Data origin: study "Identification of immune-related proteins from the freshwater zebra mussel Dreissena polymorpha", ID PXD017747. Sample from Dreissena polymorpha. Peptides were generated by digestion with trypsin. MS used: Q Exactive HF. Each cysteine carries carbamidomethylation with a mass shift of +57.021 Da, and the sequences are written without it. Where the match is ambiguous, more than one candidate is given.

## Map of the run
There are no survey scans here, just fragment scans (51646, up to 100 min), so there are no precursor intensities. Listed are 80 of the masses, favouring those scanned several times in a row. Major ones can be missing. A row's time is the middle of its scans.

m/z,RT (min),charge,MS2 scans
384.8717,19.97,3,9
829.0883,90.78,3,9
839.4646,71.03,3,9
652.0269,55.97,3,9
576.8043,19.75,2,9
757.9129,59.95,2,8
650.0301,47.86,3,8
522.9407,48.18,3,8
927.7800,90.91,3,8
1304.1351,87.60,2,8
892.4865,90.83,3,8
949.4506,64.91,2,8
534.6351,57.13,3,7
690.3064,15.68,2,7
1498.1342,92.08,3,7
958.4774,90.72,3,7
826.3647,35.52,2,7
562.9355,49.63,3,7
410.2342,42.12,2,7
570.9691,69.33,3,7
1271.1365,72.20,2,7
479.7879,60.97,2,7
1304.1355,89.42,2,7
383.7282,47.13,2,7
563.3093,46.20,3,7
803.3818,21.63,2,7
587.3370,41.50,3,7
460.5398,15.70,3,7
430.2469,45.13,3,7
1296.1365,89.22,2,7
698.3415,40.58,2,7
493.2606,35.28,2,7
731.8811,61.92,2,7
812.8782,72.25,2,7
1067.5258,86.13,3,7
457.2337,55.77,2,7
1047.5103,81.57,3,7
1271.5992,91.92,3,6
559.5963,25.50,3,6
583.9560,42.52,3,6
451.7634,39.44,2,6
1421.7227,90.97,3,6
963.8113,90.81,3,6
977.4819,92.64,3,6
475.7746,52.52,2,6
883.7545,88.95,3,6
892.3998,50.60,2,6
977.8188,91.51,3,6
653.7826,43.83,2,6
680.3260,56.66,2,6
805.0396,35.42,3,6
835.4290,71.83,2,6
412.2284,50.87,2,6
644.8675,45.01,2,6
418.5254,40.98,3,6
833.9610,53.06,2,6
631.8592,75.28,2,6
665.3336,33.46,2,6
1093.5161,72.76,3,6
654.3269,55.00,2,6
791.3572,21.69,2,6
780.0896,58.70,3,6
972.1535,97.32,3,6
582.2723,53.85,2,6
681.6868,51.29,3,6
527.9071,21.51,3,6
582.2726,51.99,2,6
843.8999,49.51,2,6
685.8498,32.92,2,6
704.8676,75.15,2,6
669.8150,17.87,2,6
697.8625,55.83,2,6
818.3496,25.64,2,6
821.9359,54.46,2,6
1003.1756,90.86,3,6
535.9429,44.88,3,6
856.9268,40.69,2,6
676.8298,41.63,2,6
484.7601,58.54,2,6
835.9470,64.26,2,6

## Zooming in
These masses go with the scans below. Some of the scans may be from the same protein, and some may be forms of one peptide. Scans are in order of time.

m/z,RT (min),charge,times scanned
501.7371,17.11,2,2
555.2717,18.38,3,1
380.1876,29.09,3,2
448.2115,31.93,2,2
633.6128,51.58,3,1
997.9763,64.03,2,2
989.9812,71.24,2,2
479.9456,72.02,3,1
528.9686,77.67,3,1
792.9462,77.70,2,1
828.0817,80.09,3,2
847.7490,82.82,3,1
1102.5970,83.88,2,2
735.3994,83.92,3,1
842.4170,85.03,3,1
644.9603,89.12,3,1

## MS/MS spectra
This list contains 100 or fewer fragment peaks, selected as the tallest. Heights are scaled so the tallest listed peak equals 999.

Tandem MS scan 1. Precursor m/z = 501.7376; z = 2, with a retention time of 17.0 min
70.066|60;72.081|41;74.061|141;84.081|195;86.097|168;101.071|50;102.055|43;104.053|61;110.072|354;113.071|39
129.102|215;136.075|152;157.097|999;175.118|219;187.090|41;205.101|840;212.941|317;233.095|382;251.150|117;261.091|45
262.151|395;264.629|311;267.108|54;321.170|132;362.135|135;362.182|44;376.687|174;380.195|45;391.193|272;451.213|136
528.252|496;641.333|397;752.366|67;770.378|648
Fragment matches: a1 = 74.06 | immonium L/I = 86.10 | immonium E = 102.06 | immonium M = 104.05 | immonium H = 110.07 | y1 = 175.12 | a2 = 205.10 | b2 = 233.10 | internal LH = 251.15 | internal ME = 261.09 | y2 = 262.15 | y4(2+) = 264.63 | internal HE = 267.11 | y5(2+) = 321.17 | b3 = 362.14 | internal ELH-18 = 362.18 | y6-18(2+) = 376.69 | internal ELH = 380.20 | y3 = 391.19 | y7(2+) = 451.21 | y4 = 528.25 | y5 = 641.33 | y6-18 = 752.37 | y6 = 770.38
Suggested sequence: TMELHESR, 99%
From: SHSP domain-containing protein (DPMN_013538, A0A9D4S2L9)

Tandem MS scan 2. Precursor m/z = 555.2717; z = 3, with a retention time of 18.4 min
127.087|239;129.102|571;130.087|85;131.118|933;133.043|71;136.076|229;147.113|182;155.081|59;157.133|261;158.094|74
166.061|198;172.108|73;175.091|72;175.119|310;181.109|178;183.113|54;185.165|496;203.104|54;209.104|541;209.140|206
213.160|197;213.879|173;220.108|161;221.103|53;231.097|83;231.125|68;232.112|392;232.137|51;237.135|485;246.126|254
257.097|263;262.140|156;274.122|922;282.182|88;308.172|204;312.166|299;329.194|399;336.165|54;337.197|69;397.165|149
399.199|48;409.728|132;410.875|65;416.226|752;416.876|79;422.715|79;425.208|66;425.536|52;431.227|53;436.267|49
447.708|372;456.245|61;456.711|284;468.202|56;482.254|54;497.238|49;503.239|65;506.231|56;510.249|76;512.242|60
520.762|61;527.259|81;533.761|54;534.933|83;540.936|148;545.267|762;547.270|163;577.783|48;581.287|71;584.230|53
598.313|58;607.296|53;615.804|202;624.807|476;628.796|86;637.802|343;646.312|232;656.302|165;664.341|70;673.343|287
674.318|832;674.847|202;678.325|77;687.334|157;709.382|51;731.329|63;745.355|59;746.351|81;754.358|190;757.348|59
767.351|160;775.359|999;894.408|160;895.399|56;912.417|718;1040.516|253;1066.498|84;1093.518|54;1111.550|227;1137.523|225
Fragment matches: internal PG-28 = 127.09 | immonium C(cam) = 133.04 | internal PG = 155.08 | y1-17 = 158.09 | y1 = 175.12 | internal HA-28 = 181.11 | internal TE-28 = 203.10 | internal HA = 209.10 | internal VH-28 = 209.14 | internal TE = 231.10 | internal VH = 237.14 | a2 = 246.13 | b2 = 274.12 | internal VHA = 308.17 | y3-17 = 312.17 | y3 = 329.19 | internal CVH = 397.17 | y4-17 = 399.20 | y4 = 416.23 | y8-18(2+) = 447.71 | y8(2+) = 456.71 | internal CVHA = 468.20 | a4 = 482.25 | b4 = 510.25 | y5-18 = 527.26 | y5 = 545.27 | y10(2+) = 577.78 | b5 = 581.29 | y11-17(2+) = 637.80 | y11(2+) = 646.31 | y6-18 = 656.30 | y12-17(2+) = 687.33 | y7-18 = 757.35 | y13-17(2+) = 767.35 | y7 = 775.36 | y8-18 = 894.41 | y8-17 = 895.40 | y8 = 912.42 | y9-17 = 1066.50 | y10-17 = 1137.52
Suggested sequence: LCVHAK(+43.01)HTEESPGR, 75%
From: SHSP domain-containing protein (DPMN_013538, A0A9D4S2L9), if the peptide is right

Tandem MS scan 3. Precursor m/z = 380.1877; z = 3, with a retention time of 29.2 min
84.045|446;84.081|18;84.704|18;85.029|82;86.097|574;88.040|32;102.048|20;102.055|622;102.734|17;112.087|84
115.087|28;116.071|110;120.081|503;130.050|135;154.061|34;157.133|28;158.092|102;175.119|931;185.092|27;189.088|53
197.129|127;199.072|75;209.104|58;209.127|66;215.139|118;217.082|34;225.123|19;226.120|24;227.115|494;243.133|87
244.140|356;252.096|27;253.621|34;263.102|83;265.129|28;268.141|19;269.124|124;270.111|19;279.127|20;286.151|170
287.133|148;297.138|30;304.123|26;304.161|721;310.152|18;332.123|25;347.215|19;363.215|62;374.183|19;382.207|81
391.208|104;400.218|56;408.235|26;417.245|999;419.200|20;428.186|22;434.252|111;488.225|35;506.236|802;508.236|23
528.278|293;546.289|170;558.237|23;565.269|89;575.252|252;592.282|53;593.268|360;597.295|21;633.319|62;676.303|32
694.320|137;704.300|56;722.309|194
Fragment matches: immonium E-18 = 84.05 | immonium L/I = 86.10 | immonium D = 88.04 | immonium E = 102.06 | immonium R-17 = 112.09 | immonium F = 120.08 | y1-17 = 158.09 | y1 = 175.12 | internal SE-28 = 189.09 | internal SE-18 = 199.07 | y3(2+) = 209.13 | internal EL-28 = 215.14 | internal SE = 217.08 | internal EL-18 = 225.12 | b2-17 = 227.12 | internal EL = 243.13 | b2 = 244.14 | b4(2+) = 253.62 | internal FD = 263.10 | y2-18 = 286.15 | y2-17 = 287.13 | b5(2+) = 297.14 | y2 = 304.16 | a3 = 363.22 | parent-18(3+) = 374.18 | b3 = 391.21 | y3-17 = 400.22 | y3 = 417.25 | internal RFD = 419.20 | b4-18 = 488.23 | b4 = 506.24 | y4-18 = 528.28 | y4 = 546.29 | a5 = 565.27 | b5-18 = 575.25 | b5 = 593.27 | y5 = 633.32 | a6 = 694.32 | b6-18 = 704.30 | b6 = 722.31
Suggested sequence: SRFDSELER, 99%
From: SHSP domain-containing protein (DPMN_013538, A0A9D4S2L9)

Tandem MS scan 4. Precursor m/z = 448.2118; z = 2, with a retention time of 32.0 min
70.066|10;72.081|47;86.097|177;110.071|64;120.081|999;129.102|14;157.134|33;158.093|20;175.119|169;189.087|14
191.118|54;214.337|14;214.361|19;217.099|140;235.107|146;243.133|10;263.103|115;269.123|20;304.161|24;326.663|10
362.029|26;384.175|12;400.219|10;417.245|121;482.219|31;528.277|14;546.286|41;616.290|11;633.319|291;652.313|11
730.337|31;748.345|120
Compared with scan 3, the neutral mass is about 243.13 Da lighter. Shared peaks include that scan's y1, y2, y3, y4 and y5. Moved by the same mass: scan 3's b4 to 263.10 (b2 here).
Fragment matches: immonium L/I = 86.10 | immonium F = 120.08 | y1-17 = 158.09 | y1 = 175.12 | a2 = 235.11 | internal EL = 243.13 | b2 = 263.10 | y2 = 304.16 | y3-17 = 400.22 | y3 = 417.25 | y4-18 = 528.28 | y4 = 546.29 | y5-17 = 616.29 | y5 = 633.32 | y6-18 = 730.34 | y6 = 748.35
Suggested sequence: FDSELER, 99%
From: SHSP domain-containing protein (DPMN_013538, A0A9D4S2L9)

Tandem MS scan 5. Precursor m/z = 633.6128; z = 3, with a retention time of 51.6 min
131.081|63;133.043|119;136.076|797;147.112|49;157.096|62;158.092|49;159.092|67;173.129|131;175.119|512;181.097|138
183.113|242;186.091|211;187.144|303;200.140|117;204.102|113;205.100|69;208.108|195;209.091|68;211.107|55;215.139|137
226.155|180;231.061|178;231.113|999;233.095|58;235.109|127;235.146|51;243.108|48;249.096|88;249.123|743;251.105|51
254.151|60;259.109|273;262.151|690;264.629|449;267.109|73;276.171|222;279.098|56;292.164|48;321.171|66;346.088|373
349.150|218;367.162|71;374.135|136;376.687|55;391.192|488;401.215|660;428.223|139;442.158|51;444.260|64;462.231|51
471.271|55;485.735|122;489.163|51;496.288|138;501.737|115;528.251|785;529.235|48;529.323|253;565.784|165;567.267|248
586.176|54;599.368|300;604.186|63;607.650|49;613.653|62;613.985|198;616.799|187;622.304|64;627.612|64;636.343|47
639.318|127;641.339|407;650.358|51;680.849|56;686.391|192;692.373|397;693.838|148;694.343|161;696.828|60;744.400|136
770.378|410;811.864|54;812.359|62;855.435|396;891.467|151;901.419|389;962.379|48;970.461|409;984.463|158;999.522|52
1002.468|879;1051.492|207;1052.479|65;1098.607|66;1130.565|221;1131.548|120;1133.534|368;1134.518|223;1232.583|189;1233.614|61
Relative to scan 1, this peptide measures about 896.36 Da heavier. Shared peaks include scan 1's y1, y2, y3, y4, y4(2+), y5, y5(2+) and y6.
Fragment matches: y1-17 = 158.09 | y1 = 175.12 | a2 = 249.12 | b2-18 = 259.11 | y2 = 262.15 | y4(2+) = 264.63 | y5(2+) = 321.17 | internal DDD = 346.09 | b3-18 = 374.14 | y6-18(2+) = 376.69 | y3 = 391.19 | b4-18 = 489.16 | y8(2+) = 501.74 | y4 = 528.25 | y9(2+) = 565.78 | b5-18 = 604.19 | parent-18(3+) = 627.61 | y10(2+) = 639.32 | y5 = 641.34 | y11(2+) = 696.83 | y6 = 770.38 | y13(2+) = 811.86 | y13(2+) 13C = 812.36 | y7 = 901.42 | y8-18 = 984.46 | y8 = 1002.47 | y9 = 1130.57
Suggested sequence: EFDDDFKTMELHESR, 99%
From: SHSP domain-containing protein (DPMN_013538, A0A9D4S2L9)

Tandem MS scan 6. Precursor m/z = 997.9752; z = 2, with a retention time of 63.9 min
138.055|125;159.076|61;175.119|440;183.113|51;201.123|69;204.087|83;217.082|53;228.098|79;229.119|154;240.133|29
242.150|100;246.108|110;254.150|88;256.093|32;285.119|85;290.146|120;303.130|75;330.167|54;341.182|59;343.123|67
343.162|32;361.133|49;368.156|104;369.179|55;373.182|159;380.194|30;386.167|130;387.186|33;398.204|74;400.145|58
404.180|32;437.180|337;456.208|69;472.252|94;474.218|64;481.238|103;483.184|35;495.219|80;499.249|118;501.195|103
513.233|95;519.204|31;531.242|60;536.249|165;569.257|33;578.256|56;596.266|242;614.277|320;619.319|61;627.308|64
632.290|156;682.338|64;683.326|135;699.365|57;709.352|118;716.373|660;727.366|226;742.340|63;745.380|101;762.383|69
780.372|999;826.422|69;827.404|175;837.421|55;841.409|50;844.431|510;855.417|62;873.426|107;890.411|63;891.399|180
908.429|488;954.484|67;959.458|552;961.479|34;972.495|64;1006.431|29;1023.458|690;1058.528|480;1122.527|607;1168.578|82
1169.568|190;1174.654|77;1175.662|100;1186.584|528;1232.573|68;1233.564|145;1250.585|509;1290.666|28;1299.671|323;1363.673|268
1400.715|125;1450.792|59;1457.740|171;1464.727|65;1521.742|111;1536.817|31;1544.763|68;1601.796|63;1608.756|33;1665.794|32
Fragment matches: internal TG = 159.08 | y1 = 175.12 | a2 = 201.12 | internal DT = 217.08 | internal TGS-18 = 228.10 | b2 = 229.12 | internal LQ = 242.15 | internal TGS = 246.11 | y2 = 290.15 | internal TGSG = 303.13 | b3 = 330.17 | internal QVD = 343.16 | internal DTGS = 361.13 | b4-18 = 369.18 | y3-64 = 373.18 | b4 = 387.19 | y3 = 437.18 | b5-18 = 456.21 | y4-64 = 472.25 | b5 = 474.22 | b6-18 = 513.23 | b6 = 531.24 | y4 = 536.25 | b7-18 = 614.28 | y5-64 = 619.32 | b7 = 632.29 | y11(2+) = 682.34 | y5 = 683.33 | y6-64 = 716.37 | b8-18 = 727.37 | b8 = 745.38 | y6 = 780.37 | y7-64 = 844.43 | b9-18 = 855.42 | b9 = 873.43 | y7-18 = 890.41 | y7-17 = 891.40 | y7 = 908.43 | b10-18 = 954.48 | y8-64 = 959.46 | b10 = 972.50 | y8-17 = 1006.43 | y8 = 1023.46 | y9-64 = 1058.53 | y9 = 1122.53 | y10-64 = 1186.58 | y10-18 = 1232.57 | y10-17 = 1233.56 | y10 = 1250.59 | y11-64 = 1299.67 | y11 = 1363.67 | y12-64 = 1400.72 | y13-64 = 1457.74 | y12 = 1464.73 | y13 = 1521.74 | y14-64 = 1544.76 | y15-64 = 1601.80 | y14 = 1608.76 | y15 = 1665.79
Suggested sequence: LDTGSGTLQVDQPFVM(+15.99)DR, 99%
From: SHSP domain-containing protein (DPMN_013538, A0A9D4S2L9)

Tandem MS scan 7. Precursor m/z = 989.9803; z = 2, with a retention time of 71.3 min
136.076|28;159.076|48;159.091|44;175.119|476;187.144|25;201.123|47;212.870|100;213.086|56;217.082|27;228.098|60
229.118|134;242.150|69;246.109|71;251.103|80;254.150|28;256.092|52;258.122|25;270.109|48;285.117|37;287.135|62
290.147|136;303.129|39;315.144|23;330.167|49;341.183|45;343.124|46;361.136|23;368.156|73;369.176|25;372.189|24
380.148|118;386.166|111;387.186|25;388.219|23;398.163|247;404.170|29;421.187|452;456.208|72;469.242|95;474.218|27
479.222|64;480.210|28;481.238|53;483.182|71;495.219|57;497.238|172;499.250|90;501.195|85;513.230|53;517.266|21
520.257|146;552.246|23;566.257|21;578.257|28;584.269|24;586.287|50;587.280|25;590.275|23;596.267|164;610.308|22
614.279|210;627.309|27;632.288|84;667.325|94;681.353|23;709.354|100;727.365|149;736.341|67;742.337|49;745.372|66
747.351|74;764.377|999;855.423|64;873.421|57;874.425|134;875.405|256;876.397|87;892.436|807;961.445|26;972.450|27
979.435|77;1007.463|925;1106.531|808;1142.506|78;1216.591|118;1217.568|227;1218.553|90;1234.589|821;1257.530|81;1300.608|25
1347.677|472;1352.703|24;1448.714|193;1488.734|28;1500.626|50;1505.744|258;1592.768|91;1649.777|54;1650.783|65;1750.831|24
Against scan 6, this peptide measures about 15.99 Da lighter. The peaks in common include that scan's b3, b4, b5, b7, b8, b9, y1 and y2. Moved by the same mass: scan 6's y3 to 421.19, y4 to 520.26, y5 to 667.33, y6 to 764.38, y7 to 892.44.
Fragment matches: internal TG = 159.08 | y1 = 175.12 | a2 = 201.12 | internal DT = 217.08 | internal TGS-18 = 228.10 | b2 = 229.12 | internal LQ = 242.15 | internal TGS = 246.11 | y2 = 290.15 | internal TGSG = 303.13 | b3 = 330.17 | internal DTGS = 361.14 | b4-18 = 369.18 | b4 = 387.19 | y3 = 421.19 | b5-18 = 456.21 | b5 = 474.22 | b6-18 = 513.23 | y4 = 520.26 | b7-18 = 614.28 | b7 = 632.29 | y5 = 667.33 | b8-18 = 727.37 | b8 = 745.37 | y6-17 = 747.35 | y6 = 764.38 | b9-18 = 855.42 | b9 = 873.42 | y7-18 = 874.43 | y7-17 = 875.41 | y7 = 892.44 | y8 = 1007.46 | y9 = 1106.53 | y10-18 = 1216.59 | y10-17 = 1217.57 | y10 = 1234.59 | y11 = 1347.68 | y12 = 1448.71 | y13-17 = 1488.73 | y13 = 1505.74 | y14 = 1592.77 | y15 = 1649.78 | y15 13C = 1650.78 | y16 = 1750.83
Suggested sequence: LDTGSGTLQVDQPFVMDR, 99%
From: SHSP domain-containing protein (DPMN_013538, A0A9D4S2L9)

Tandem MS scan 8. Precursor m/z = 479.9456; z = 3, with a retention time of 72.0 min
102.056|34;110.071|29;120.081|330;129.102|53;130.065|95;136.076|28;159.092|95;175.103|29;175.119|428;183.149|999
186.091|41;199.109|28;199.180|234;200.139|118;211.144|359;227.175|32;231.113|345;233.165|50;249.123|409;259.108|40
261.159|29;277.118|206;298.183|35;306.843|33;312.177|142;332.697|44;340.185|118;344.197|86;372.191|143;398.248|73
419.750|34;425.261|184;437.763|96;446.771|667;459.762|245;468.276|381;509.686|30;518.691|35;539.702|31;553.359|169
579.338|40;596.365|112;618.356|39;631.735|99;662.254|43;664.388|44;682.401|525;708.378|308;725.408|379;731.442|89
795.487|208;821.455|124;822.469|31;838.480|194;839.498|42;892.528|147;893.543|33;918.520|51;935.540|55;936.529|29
Fragment matches: a1 = 102.06 | immonium H = 110.07 | immonium F = 120.08 | y1 = 175.12 | internal IP-28 = 183.15 | internal LI-28 = 199.18 | internal IP = 211.14 | internal LI = 227.18 | internal FL-28 = 233.17 | a2 = 249.12 | b2-18 = 259.11 | internal FL = 261.16 | b2 = 277.12 | y2 = 312.18 | internal PIE = 340.19 | b3-18 = 372.19 | y6(2+) = 419.75 | y3 = 425.26 | y7-17(2+) = 459.76 | y7(2+) = 468.28 | y4-17 = 579.34 | y4 = 596.37 | y5-17 = 708.38 | y5 = 725.41 | y6-17 = 821.46 | y6 = 838.48 | y7-17 = 918.52 | y7 = 935.54
Suggested sequence: EFLIPIEK(+43.01)LHR, 85%
From: SHSP domain-containing protein (DPMN_013538, A0A9D4S2L9)

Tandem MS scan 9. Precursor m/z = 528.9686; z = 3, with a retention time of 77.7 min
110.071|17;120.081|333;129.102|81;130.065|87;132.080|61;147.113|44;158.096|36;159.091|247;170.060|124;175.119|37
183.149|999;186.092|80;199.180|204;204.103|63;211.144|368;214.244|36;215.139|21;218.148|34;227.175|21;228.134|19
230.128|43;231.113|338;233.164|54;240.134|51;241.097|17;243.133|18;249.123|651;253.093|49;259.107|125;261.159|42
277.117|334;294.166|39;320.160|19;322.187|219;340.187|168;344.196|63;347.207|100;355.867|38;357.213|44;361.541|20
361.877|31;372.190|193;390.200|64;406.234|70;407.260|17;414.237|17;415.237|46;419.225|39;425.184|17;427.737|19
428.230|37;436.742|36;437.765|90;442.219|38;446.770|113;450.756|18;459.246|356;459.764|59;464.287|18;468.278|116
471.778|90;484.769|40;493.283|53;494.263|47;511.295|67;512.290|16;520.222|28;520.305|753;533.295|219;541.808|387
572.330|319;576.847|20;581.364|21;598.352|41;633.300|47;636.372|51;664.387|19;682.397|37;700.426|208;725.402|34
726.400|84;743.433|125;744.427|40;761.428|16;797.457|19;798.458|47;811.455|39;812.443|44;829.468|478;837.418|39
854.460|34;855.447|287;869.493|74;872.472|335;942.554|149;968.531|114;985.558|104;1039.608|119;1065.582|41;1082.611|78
Relative to scan 8, this peptide measures about 147.07 Da heavier. Recurring here: scan 8's b2. Moved by the same mass: scan 8's y1 to 322.19 (y2 here), y2 to 459.25 (y3 here), y3 to 572.33 (y4 here), y4 to 743.43 (y5 here), y5 to 872.47 (y6 here).
Fragment matches: immonium H = 110.07 | immonium F = 120.08 | internal IP-28 = 183.15 | internal LI-28 = 199.18 | internal IP = 211.14 | internal IE-28 = 215.14 | internal LI = 227.18 | y3(2+) = 230.13 | internal FL-28 = 233.16 | internal IE = 243.13 | a2 = 249.12 | b2-18 = 259.11 | internal FL = 261.16 | b2 = 277.12 | internal HR = 294.17 | y2 = 322.19 | internal PIE = 340.19 | b3-18 = 372.19 | b3 = 390.20 | internal IEK(+43.01) = 414.24 | y6-18(2+) = 427.74 | y6-17(2+) = 428.23 | y6(2+) = 436.74 | y3-17 = 442.22 | y3 = 459.25 | y7-17(2+) = 484.77 | y7(2+) = 493.28 | y8-17(2+) = 533.30 | y8(2+) = 541.81 | y4 = 572.33 | y9(2+) = 598.35 | y5-17 = 726.40 | y5 = 743.43 | internal PIEK(+43.01)LH = 761.43 | y6-18 = 854.46 | y6-17 = 855.45 | y6 = 872.47 | y7-17 = 968.53 | y7 = 985.56 | y8-17 = 1065.58 | y8 = 1082.61
Suggested sequence: EFLIPIEK(+43.01)LHRF, 90%
From: SHSP domain-containing protein (DPMN_013538, A0A9D4S2L9)

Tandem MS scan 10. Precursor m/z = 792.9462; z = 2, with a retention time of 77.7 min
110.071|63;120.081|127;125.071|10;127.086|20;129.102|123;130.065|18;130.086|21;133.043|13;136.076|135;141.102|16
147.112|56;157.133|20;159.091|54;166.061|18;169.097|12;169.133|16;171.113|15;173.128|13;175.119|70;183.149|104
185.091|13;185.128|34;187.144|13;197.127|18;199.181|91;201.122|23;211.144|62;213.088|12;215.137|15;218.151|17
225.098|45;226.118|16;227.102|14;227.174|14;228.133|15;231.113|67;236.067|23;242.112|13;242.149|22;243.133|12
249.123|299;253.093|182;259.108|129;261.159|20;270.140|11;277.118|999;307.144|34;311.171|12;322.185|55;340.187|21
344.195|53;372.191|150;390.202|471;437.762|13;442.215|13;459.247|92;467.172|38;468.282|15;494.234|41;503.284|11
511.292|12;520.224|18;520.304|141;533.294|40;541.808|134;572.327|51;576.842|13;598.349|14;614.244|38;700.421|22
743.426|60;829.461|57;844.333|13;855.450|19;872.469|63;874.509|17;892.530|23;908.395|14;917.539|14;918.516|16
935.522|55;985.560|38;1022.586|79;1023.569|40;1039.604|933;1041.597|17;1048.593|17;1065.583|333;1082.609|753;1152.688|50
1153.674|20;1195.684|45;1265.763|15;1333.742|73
The same neutral mass as scan 9, at another charge and at about the same time. The peaks in common include that scan's y3, y4, y5, y6, y7, y8, y8(2+) and y9(2+).
Fragment matches: immonium H = 110.07 | immonium F = 120.08 | internal IP-28 = 183.15 | internal LI-28 = 199.18 | internal IP = 211.14 | internal IE-28 = 215.14 | internal LI = 227.17 | internal IE = 243.13 | a2 = 249.12 | b2-18 = 259.11 | internal FL = 261.16 | b2 = 277.12 | y2 = 322.19 | internal PIE = 340.19 | b3-18 = 372.19 | b3 = 390.20 | y3-17 = 442.22 | y3 = 459.25 | b4 = 503.28 | y8-17(2+) = 533.29 | y8(2+) = 541.81 | y4 = 572.33 | y9(2+) = 598.35 | y5 = 743.43 | y6-17 = 855.45 | y6 = 872.47 | y7 = 985.56 | y8-17 = 1065.58 | y8 = 1082.61 | y9 = 1195.68
Suggested sequence: EFLIPIEK(+43.01)LHRF, 90%
From: SHSP domain-containing protein (DPMN_013538, A0A9D4S2L9)

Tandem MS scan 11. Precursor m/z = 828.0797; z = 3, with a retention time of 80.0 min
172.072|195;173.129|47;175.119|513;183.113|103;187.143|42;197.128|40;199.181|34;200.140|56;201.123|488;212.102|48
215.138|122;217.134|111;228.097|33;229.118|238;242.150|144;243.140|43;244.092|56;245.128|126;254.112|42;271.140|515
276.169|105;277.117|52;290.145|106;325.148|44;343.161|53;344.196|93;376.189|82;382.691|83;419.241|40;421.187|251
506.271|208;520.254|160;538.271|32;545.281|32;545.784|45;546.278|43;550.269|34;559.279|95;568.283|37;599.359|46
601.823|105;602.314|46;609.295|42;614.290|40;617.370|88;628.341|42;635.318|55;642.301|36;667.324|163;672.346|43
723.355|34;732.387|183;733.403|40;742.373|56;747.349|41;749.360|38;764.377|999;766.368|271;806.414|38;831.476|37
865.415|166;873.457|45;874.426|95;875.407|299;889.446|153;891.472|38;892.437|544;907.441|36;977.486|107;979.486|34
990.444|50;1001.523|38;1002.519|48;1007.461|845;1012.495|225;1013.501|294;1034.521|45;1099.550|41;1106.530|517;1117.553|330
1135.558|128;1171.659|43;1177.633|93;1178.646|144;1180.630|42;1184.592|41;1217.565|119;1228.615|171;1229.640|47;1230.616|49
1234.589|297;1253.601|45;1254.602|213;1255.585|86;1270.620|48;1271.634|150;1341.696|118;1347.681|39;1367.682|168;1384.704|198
Compared with scan 7, this peptide measures about 503.27 Da heavier. Recurring here: that scan's y4, y5, y6, y7, y8, y9, y10 and y11. Shifted by that mass: scan 7's b2 to 732.39 (b6 here), b5 to 977.49 (b9 here), b7 to 1135.56 (b11 here).
Fragment matches: y1 = 175.12 | internal TL-28 = 187.14 | internal TL-18 = 197.13 | a2 = 201.12 | internal TL = 215.14 | internal PF-28 = 217.13 | b2 = 229.12 | internal LQ = 242.15 | internal DQ = 244.09 | internal PF = 245.13 | internal FK = 276.17 | y2 = 290.15 | internal QVD = 343.16 | internal PFV = 344.20 | b3 = 376.19 | y6(2+) = 382.69 | y3 = 421.19 | y4 = 520.25 | b11-18(2+) = 559.28 | b11(2+) = 568.28 | b5-18 = 599.36 | b5 = 617.37 | y5 = 667.32 | b6 = 732.39 | y6-17 = 747.35 | y6 = 764.38 | y7-18 = 874.43 | y7-17 = 875.41 | y7 = 892.44 | b9 = 977.49 | y8-17 = 990.44 | y8 = 1007.46 | b10 = 1034.52 | y9 = 1106.53 | b11-18 = 1117.55 | b11 = 1135.56 | y10-17 = 1217.57 | y10 = 1234.59 | y11 = 1347.68
Suggested sequence: DLFKLDTGSGTLQVDQPFVMDR, 99%
From: SHSP domain-containing protein (DPMN_013538, A0A9D4S2L9)

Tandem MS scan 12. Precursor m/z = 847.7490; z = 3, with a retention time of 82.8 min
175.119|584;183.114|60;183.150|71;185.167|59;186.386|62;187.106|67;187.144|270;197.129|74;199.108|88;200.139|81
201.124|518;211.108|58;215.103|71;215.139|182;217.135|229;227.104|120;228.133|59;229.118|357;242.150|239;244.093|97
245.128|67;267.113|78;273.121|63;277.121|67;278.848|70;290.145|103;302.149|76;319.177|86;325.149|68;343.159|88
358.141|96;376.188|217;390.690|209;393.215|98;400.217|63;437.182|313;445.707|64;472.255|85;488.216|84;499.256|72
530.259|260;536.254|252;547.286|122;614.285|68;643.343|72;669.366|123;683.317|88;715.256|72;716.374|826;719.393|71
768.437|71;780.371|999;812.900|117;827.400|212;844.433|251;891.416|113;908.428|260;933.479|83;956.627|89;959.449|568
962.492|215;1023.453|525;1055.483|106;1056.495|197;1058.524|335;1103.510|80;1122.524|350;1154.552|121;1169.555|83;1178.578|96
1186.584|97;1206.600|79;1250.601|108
Against scan 11, this peptide measures about 59.01 Da heavier. Shared peaks include scan 11's b2, b3, y1 and y2.
Fragment matches: y1 = 175.12 | internal VD-28 = 187.11 | internal TL-28 = 187.14 | internal TL-18 = 197.13 | internal QV-28 = 200.14 | a2 = 201.12 | b2-18 = 211.11 | internal VD = 215.10 | internal TL = 215.14 | internal PF-28 = 217.14 | internal QV = 228.13 | b2 = 229.12 | internal LQ = 242.15 | internal DQ = 244.09 | internal PF = 245.13 | y2-17 = 273.12 | y2 = 290.15 | internal FK(+43.01) = 319.18 | internal QVD = 343.16 | b3 = 376.19 | y6(2+) = 390.69 | internal K(+43.01)LD = 400.22 | y3 = 437.18 | y7-18(2+) = 445.71 | y4-64 = 472.26 | internal DQPF = 488.22 | b4-17 = 530.26 | y4 = 536.25 | b4 = 547.29 | b5-17 = 643.34 | y5 = 683.32 | y6-64 = 716.37 | y6 = 780.37 | y7-64 = 844.43 | y7-17 = 891.42 | y7 = 908.43 | b8 = 933.48 | y8 = 1023.45 | y9-64 = 1058.52 | y9 = 1122.52 | b11 = 1178.58 | y10-64 = 1186.58 | y10 = 1250.60
Suggested sequence: DLFK(+43.01)LDTGSGTLQVDQPFVM(+15.99)DR, 90%
From: SHSP domain-containing protein (DPMN_013538, A0A9D4S2L9)

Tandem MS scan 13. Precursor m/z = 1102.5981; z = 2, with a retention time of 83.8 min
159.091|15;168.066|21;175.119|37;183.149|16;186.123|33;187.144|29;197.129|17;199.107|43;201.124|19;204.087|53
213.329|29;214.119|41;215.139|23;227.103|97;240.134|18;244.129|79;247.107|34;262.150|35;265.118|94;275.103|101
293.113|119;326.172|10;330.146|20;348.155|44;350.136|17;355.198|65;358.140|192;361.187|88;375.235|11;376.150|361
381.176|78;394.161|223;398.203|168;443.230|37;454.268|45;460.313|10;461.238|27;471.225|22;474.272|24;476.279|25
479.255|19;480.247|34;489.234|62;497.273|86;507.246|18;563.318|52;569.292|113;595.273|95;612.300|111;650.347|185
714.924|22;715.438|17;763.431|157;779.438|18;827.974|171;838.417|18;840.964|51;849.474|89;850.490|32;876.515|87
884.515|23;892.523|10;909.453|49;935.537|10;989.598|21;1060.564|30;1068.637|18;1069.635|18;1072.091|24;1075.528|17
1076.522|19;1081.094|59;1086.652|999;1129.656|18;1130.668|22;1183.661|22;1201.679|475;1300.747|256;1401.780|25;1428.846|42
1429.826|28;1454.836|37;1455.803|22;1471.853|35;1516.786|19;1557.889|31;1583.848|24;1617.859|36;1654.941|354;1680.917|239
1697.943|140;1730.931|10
Fragment matches: none
Suggested sequence: no peptide assigned

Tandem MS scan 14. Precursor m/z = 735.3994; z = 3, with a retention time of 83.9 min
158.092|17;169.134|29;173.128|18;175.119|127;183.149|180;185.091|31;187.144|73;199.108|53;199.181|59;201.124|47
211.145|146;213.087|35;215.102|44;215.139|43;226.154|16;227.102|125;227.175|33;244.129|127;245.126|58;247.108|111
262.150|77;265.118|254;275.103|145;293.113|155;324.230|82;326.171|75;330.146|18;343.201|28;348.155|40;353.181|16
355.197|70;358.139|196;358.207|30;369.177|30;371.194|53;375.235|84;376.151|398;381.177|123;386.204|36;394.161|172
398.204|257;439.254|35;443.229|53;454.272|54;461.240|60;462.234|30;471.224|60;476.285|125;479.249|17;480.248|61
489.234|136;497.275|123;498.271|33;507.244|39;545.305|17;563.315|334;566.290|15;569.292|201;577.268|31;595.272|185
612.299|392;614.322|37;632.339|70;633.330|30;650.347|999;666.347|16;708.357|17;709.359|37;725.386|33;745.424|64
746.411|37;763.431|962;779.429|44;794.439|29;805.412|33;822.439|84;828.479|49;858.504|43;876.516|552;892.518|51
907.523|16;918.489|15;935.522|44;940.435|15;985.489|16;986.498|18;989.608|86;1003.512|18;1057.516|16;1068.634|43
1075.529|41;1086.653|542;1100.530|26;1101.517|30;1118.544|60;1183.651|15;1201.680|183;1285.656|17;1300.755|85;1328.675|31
Fragment matches: y1-17 = 158.09 | internal LS-28 = 173.13 | y1 = 175.12 | internal LP-28 = 183.15 | internal DP-28 = 185.09 | internal TL-28 = 187.14 | internal PE-28 = 199.11 | internal LL-28 = 199.18 | internal LS = 201.12 | internal LP = 211.15 | internal DP = 213.09 | internal VD = 215.10 | internal TL = 215.14 | internal PE = 227.10 | internal LL = 227.18 | y2-17 = 245.13 | y2 = 262.15 | a2 = 265.12 | b2-18 = 275.10 | b2 = 293.11 | internal PLL = 324.23 | internal DPL = 326.17 | y3-17 = 358.21 | y3 = 375.24 | b3-18 = 376.15 | internal K(+43.01)VD = 386.20 | b3 = 394.16 | internal PEK(+43.01) = 398.20 | internal DPLL = 439.25 | y4 = 476.29 | a4 = 479.25 | b4-18 = 489.23 | internal PEK(+43.01)V = 497.28 | b4 = 507.24 | y5-18 = 545.31 | y5 = 563.32 | internal PEK(+43.01)VD = 612.30 | y6-18 = 632.34 | y6 = 650.35 | y7-18 = 745.42 | y7-17 = 746.41 | y7 = 763.43 | y8-18 = 858.50 | y8 = 876.52 | y9 = 989.61 | b8 = 1003.51 | y10-18 = 1068.63 | y10 = 1086.65 | b9-18 = 1100.53 | b9-17 = 1101.52 | b9 = 1118.54 | y11 = 1201.68 | y12 = 1300.76 | b11 = 1328.68
Suggested sequence: EYTLPEK(+43.01)VDPLLLSSTLSR, 90%
From: SHSP domain-containing protein (DPMN_013538, A0A9D4S2L9)

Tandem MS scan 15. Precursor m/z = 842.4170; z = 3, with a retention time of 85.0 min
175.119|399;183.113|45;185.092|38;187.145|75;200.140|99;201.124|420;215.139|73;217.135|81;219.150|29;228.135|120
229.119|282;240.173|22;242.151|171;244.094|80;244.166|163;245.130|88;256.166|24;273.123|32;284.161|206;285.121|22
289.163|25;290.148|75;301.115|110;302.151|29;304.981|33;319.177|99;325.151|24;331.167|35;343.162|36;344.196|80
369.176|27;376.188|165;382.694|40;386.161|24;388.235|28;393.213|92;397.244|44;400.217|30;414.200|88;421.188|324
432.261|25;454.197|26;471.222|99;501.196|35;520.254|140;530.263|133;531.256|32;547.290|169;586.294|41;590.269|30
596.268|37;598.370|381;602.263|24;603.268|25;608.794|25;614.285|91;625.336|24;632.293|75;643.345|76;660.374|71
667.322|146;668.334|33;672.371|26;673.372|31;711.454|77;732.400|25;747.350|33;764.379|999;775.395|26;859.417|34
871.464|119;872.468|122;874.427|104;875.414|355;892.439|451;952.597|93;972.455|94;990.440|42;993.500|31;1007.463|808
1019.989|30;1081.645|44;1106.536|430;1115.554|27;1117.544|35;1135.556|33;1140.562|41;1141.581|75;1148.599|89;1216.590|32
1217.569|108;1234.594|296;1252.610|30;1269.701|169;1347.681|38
Relative to scan 12, this peptide measures about 16.00 Da lighter. Shared peaks include scan 12's b2, b3, b4, y1 and y2. Shifted by that mass, divided by the ion's charge: that scan's y3 to 421.19, y4 to 520.25, y5 to 667.32, y6 to 764.38, y6(2+) to 382.69.
Fragment matches: y1 = 175.12 | internal TL-28 = 187.15 | internal QV-28 = 200.14 | a2 = 201.12 | internal TL = 215.14 | internal PF-28 = 217.14 | internal QV = 228.14 | b2 = 229.12 | internal LQ = 242.15 | internal DQ = 244.09 | internal PF = 245.13 | y2-17 = 273.12 | y2 = 290.15 | internal FK(+43.01) = 319.18 | internal QVD = 343.16 | internal PFV = 344.20 | b3 = 376.19 | y6(2+) = 382.69 | y3 = 421.19 | internal LFK(+43.01) = 432.26 | internal QVDQ = 471.22 | y4 = 520.25 | b4-17 = 530.26 | b4 = 547.29 | internal PFVMD = 590.27 | y10-18(2+) = 608.79 | b5-17 = 643.35 | b5 = 660.37 | y5 = 667.32 | y6-17 = 747.35 | y6 = 764.38 | b6 = 775.40 | b7-17 = 859.42 | y7-18 = 874.43 | y7-17 = 875.41 | y7 = 892.44 | y8-17 = 990.44 | y8 = 1007.46 | y9 = 1106.54 | y20-17(2+) = 1140.56 | y10-18 = 1216.59 | y10-17 = 1217.57 | y10 = 1234.59 | y11 = 1347.68
Suggested sequence: DLFK(+43.01)LDTGSGTLQVDQPFVMDR, 90%
From: SHSP domain-containing protein (DPMN_013538, A0A9D4S2L9)

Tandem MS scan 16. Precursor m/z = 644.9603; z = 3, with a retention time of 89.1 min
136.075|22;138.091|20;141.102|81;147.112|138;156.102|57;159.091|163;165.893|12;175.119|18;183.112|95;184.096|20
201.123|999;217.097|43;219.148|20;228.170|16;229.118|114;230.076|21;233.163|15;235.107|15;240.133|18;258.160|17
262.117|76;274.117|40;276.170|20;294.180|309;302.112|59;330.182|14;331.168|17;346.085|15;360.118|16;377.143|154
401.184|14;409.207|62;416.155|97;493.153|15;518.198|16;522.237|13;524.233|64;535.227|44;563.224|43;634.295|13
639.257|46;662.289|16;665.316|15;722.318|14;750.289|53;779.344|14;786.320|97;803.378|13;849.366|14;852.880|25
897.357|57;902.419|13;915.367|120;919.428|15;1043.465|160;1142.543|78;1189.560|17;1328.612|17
Fragment matches: y1 = 147.11 | immonium W = 159.09 | a2 = 201.12 | internal VK = 228.17 | b2 = 229.12 | internal ND = 230.08 | internal FN = 262.12 | internal DW-28 = 274.12 | y2-18 = 276.17 | y2 = 294.18 | internal DW = 302.11 | internal DDD = 346.09 | internal FND = 377.14 | internal DWV = 401.18 | y3 = 409.21 | internal NDW = 416.16 | internal FDDD = 493.15 | y8(2+) = 522.24 | y4 = 524.23 | internal FNDW = 563.22 | y5 = 639.26 | y11(2+) = 722.32 | y12(2+) = 779.34 | y13(2+) = 852.88 | y7-18 = 897.36 | y7 = 915.37 | y8 = 1043.47 | y9 = 1142.54 | y10 = 1328.61
Suggested sequence: DLFNDWVKEFDDDFK, 99%
From: SHSP domain-containing protein (DPMN_013538, A0A9D4S2L9)

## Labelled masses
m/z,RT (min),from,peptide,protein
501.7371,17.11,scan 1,TMELHESR,SHSP domain-containing protein (A0A9D4S2L9)
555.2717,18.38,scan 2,LCVHAK(+43.01)HTEESPGR (uncertain),"SHSP domain-containing protein (A0A9D4S2L9), if the peptide is right"
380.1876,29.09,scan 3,SRFDSELER,SHSP domain-containing protein (A0A9D4S2L9)
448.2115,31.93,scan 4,FDSELER,SHSP domain-containing protein (A0A9D4S2L9)
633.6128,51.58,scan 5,EFDDDFKTMELHESR,SHSP domain-containing protein (A0A9D4S2L9)
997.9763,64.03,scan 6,LDTGSGTLQVDQPFVM(+15.99)DR,SHSP domain-containing protein (A0A9D4S2L9)
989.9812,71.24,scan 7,LDTGSGTLQVDQPFVMDR,SHSP domain-containing protein (A0A9D4S2L9)
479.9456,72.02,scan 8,EFLIPIEK(+43.01)LHR,SHSP domain-containing protein (A0A9D4S2L9)
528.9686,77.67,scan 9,EFLIPIEK(+43.01)LHRF,SHSP domain-containing protein (A0A9D4S2L9)
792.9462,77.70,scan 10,EFLIPIEK(+43.01)LHRF,SHSP domain-containing protein (A0A9D4S2L9)
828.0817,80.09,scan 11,DLFKLDTGSGTLQVDQPFVMDR,SHSP domain-containing protein (A0A9D4S2L9)
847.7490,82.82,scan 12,DLFK(+43.01)LDTGSGTLQVDQPFVM(+15.99)DR,SHSP domain-containing protein (A0A9D4S2L9)
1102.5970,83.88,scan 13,unknown,-
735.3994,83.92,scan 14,EYTLPEK(+43.01)VDPLLLSSTLSR,SHSP domain-containing protein (A0A9D4S2L9)
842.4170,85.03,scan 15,DLFK(+43.01)LDTGSGTLQVDQPFVMDR,SHSP domain-containing protein (A0A9D4S2L9)
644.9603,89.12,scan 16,DLFNDWVKEFDDDFK,SHSP domain-containing protein (A0A9D4S2L9)

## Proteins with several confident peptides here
- Scans 1, 3, 4, 5, 6, 7, 8, 9, 10, 11, 12, 14, 15 and 16: 10 peptides of SHSP domain-containing protein (DPMN_013538, A0A9D4S2L9). These scans cover residues 21-52, 56-77, 128-146 and 165-176 of its 176 residues. Scan 2 may belong here too.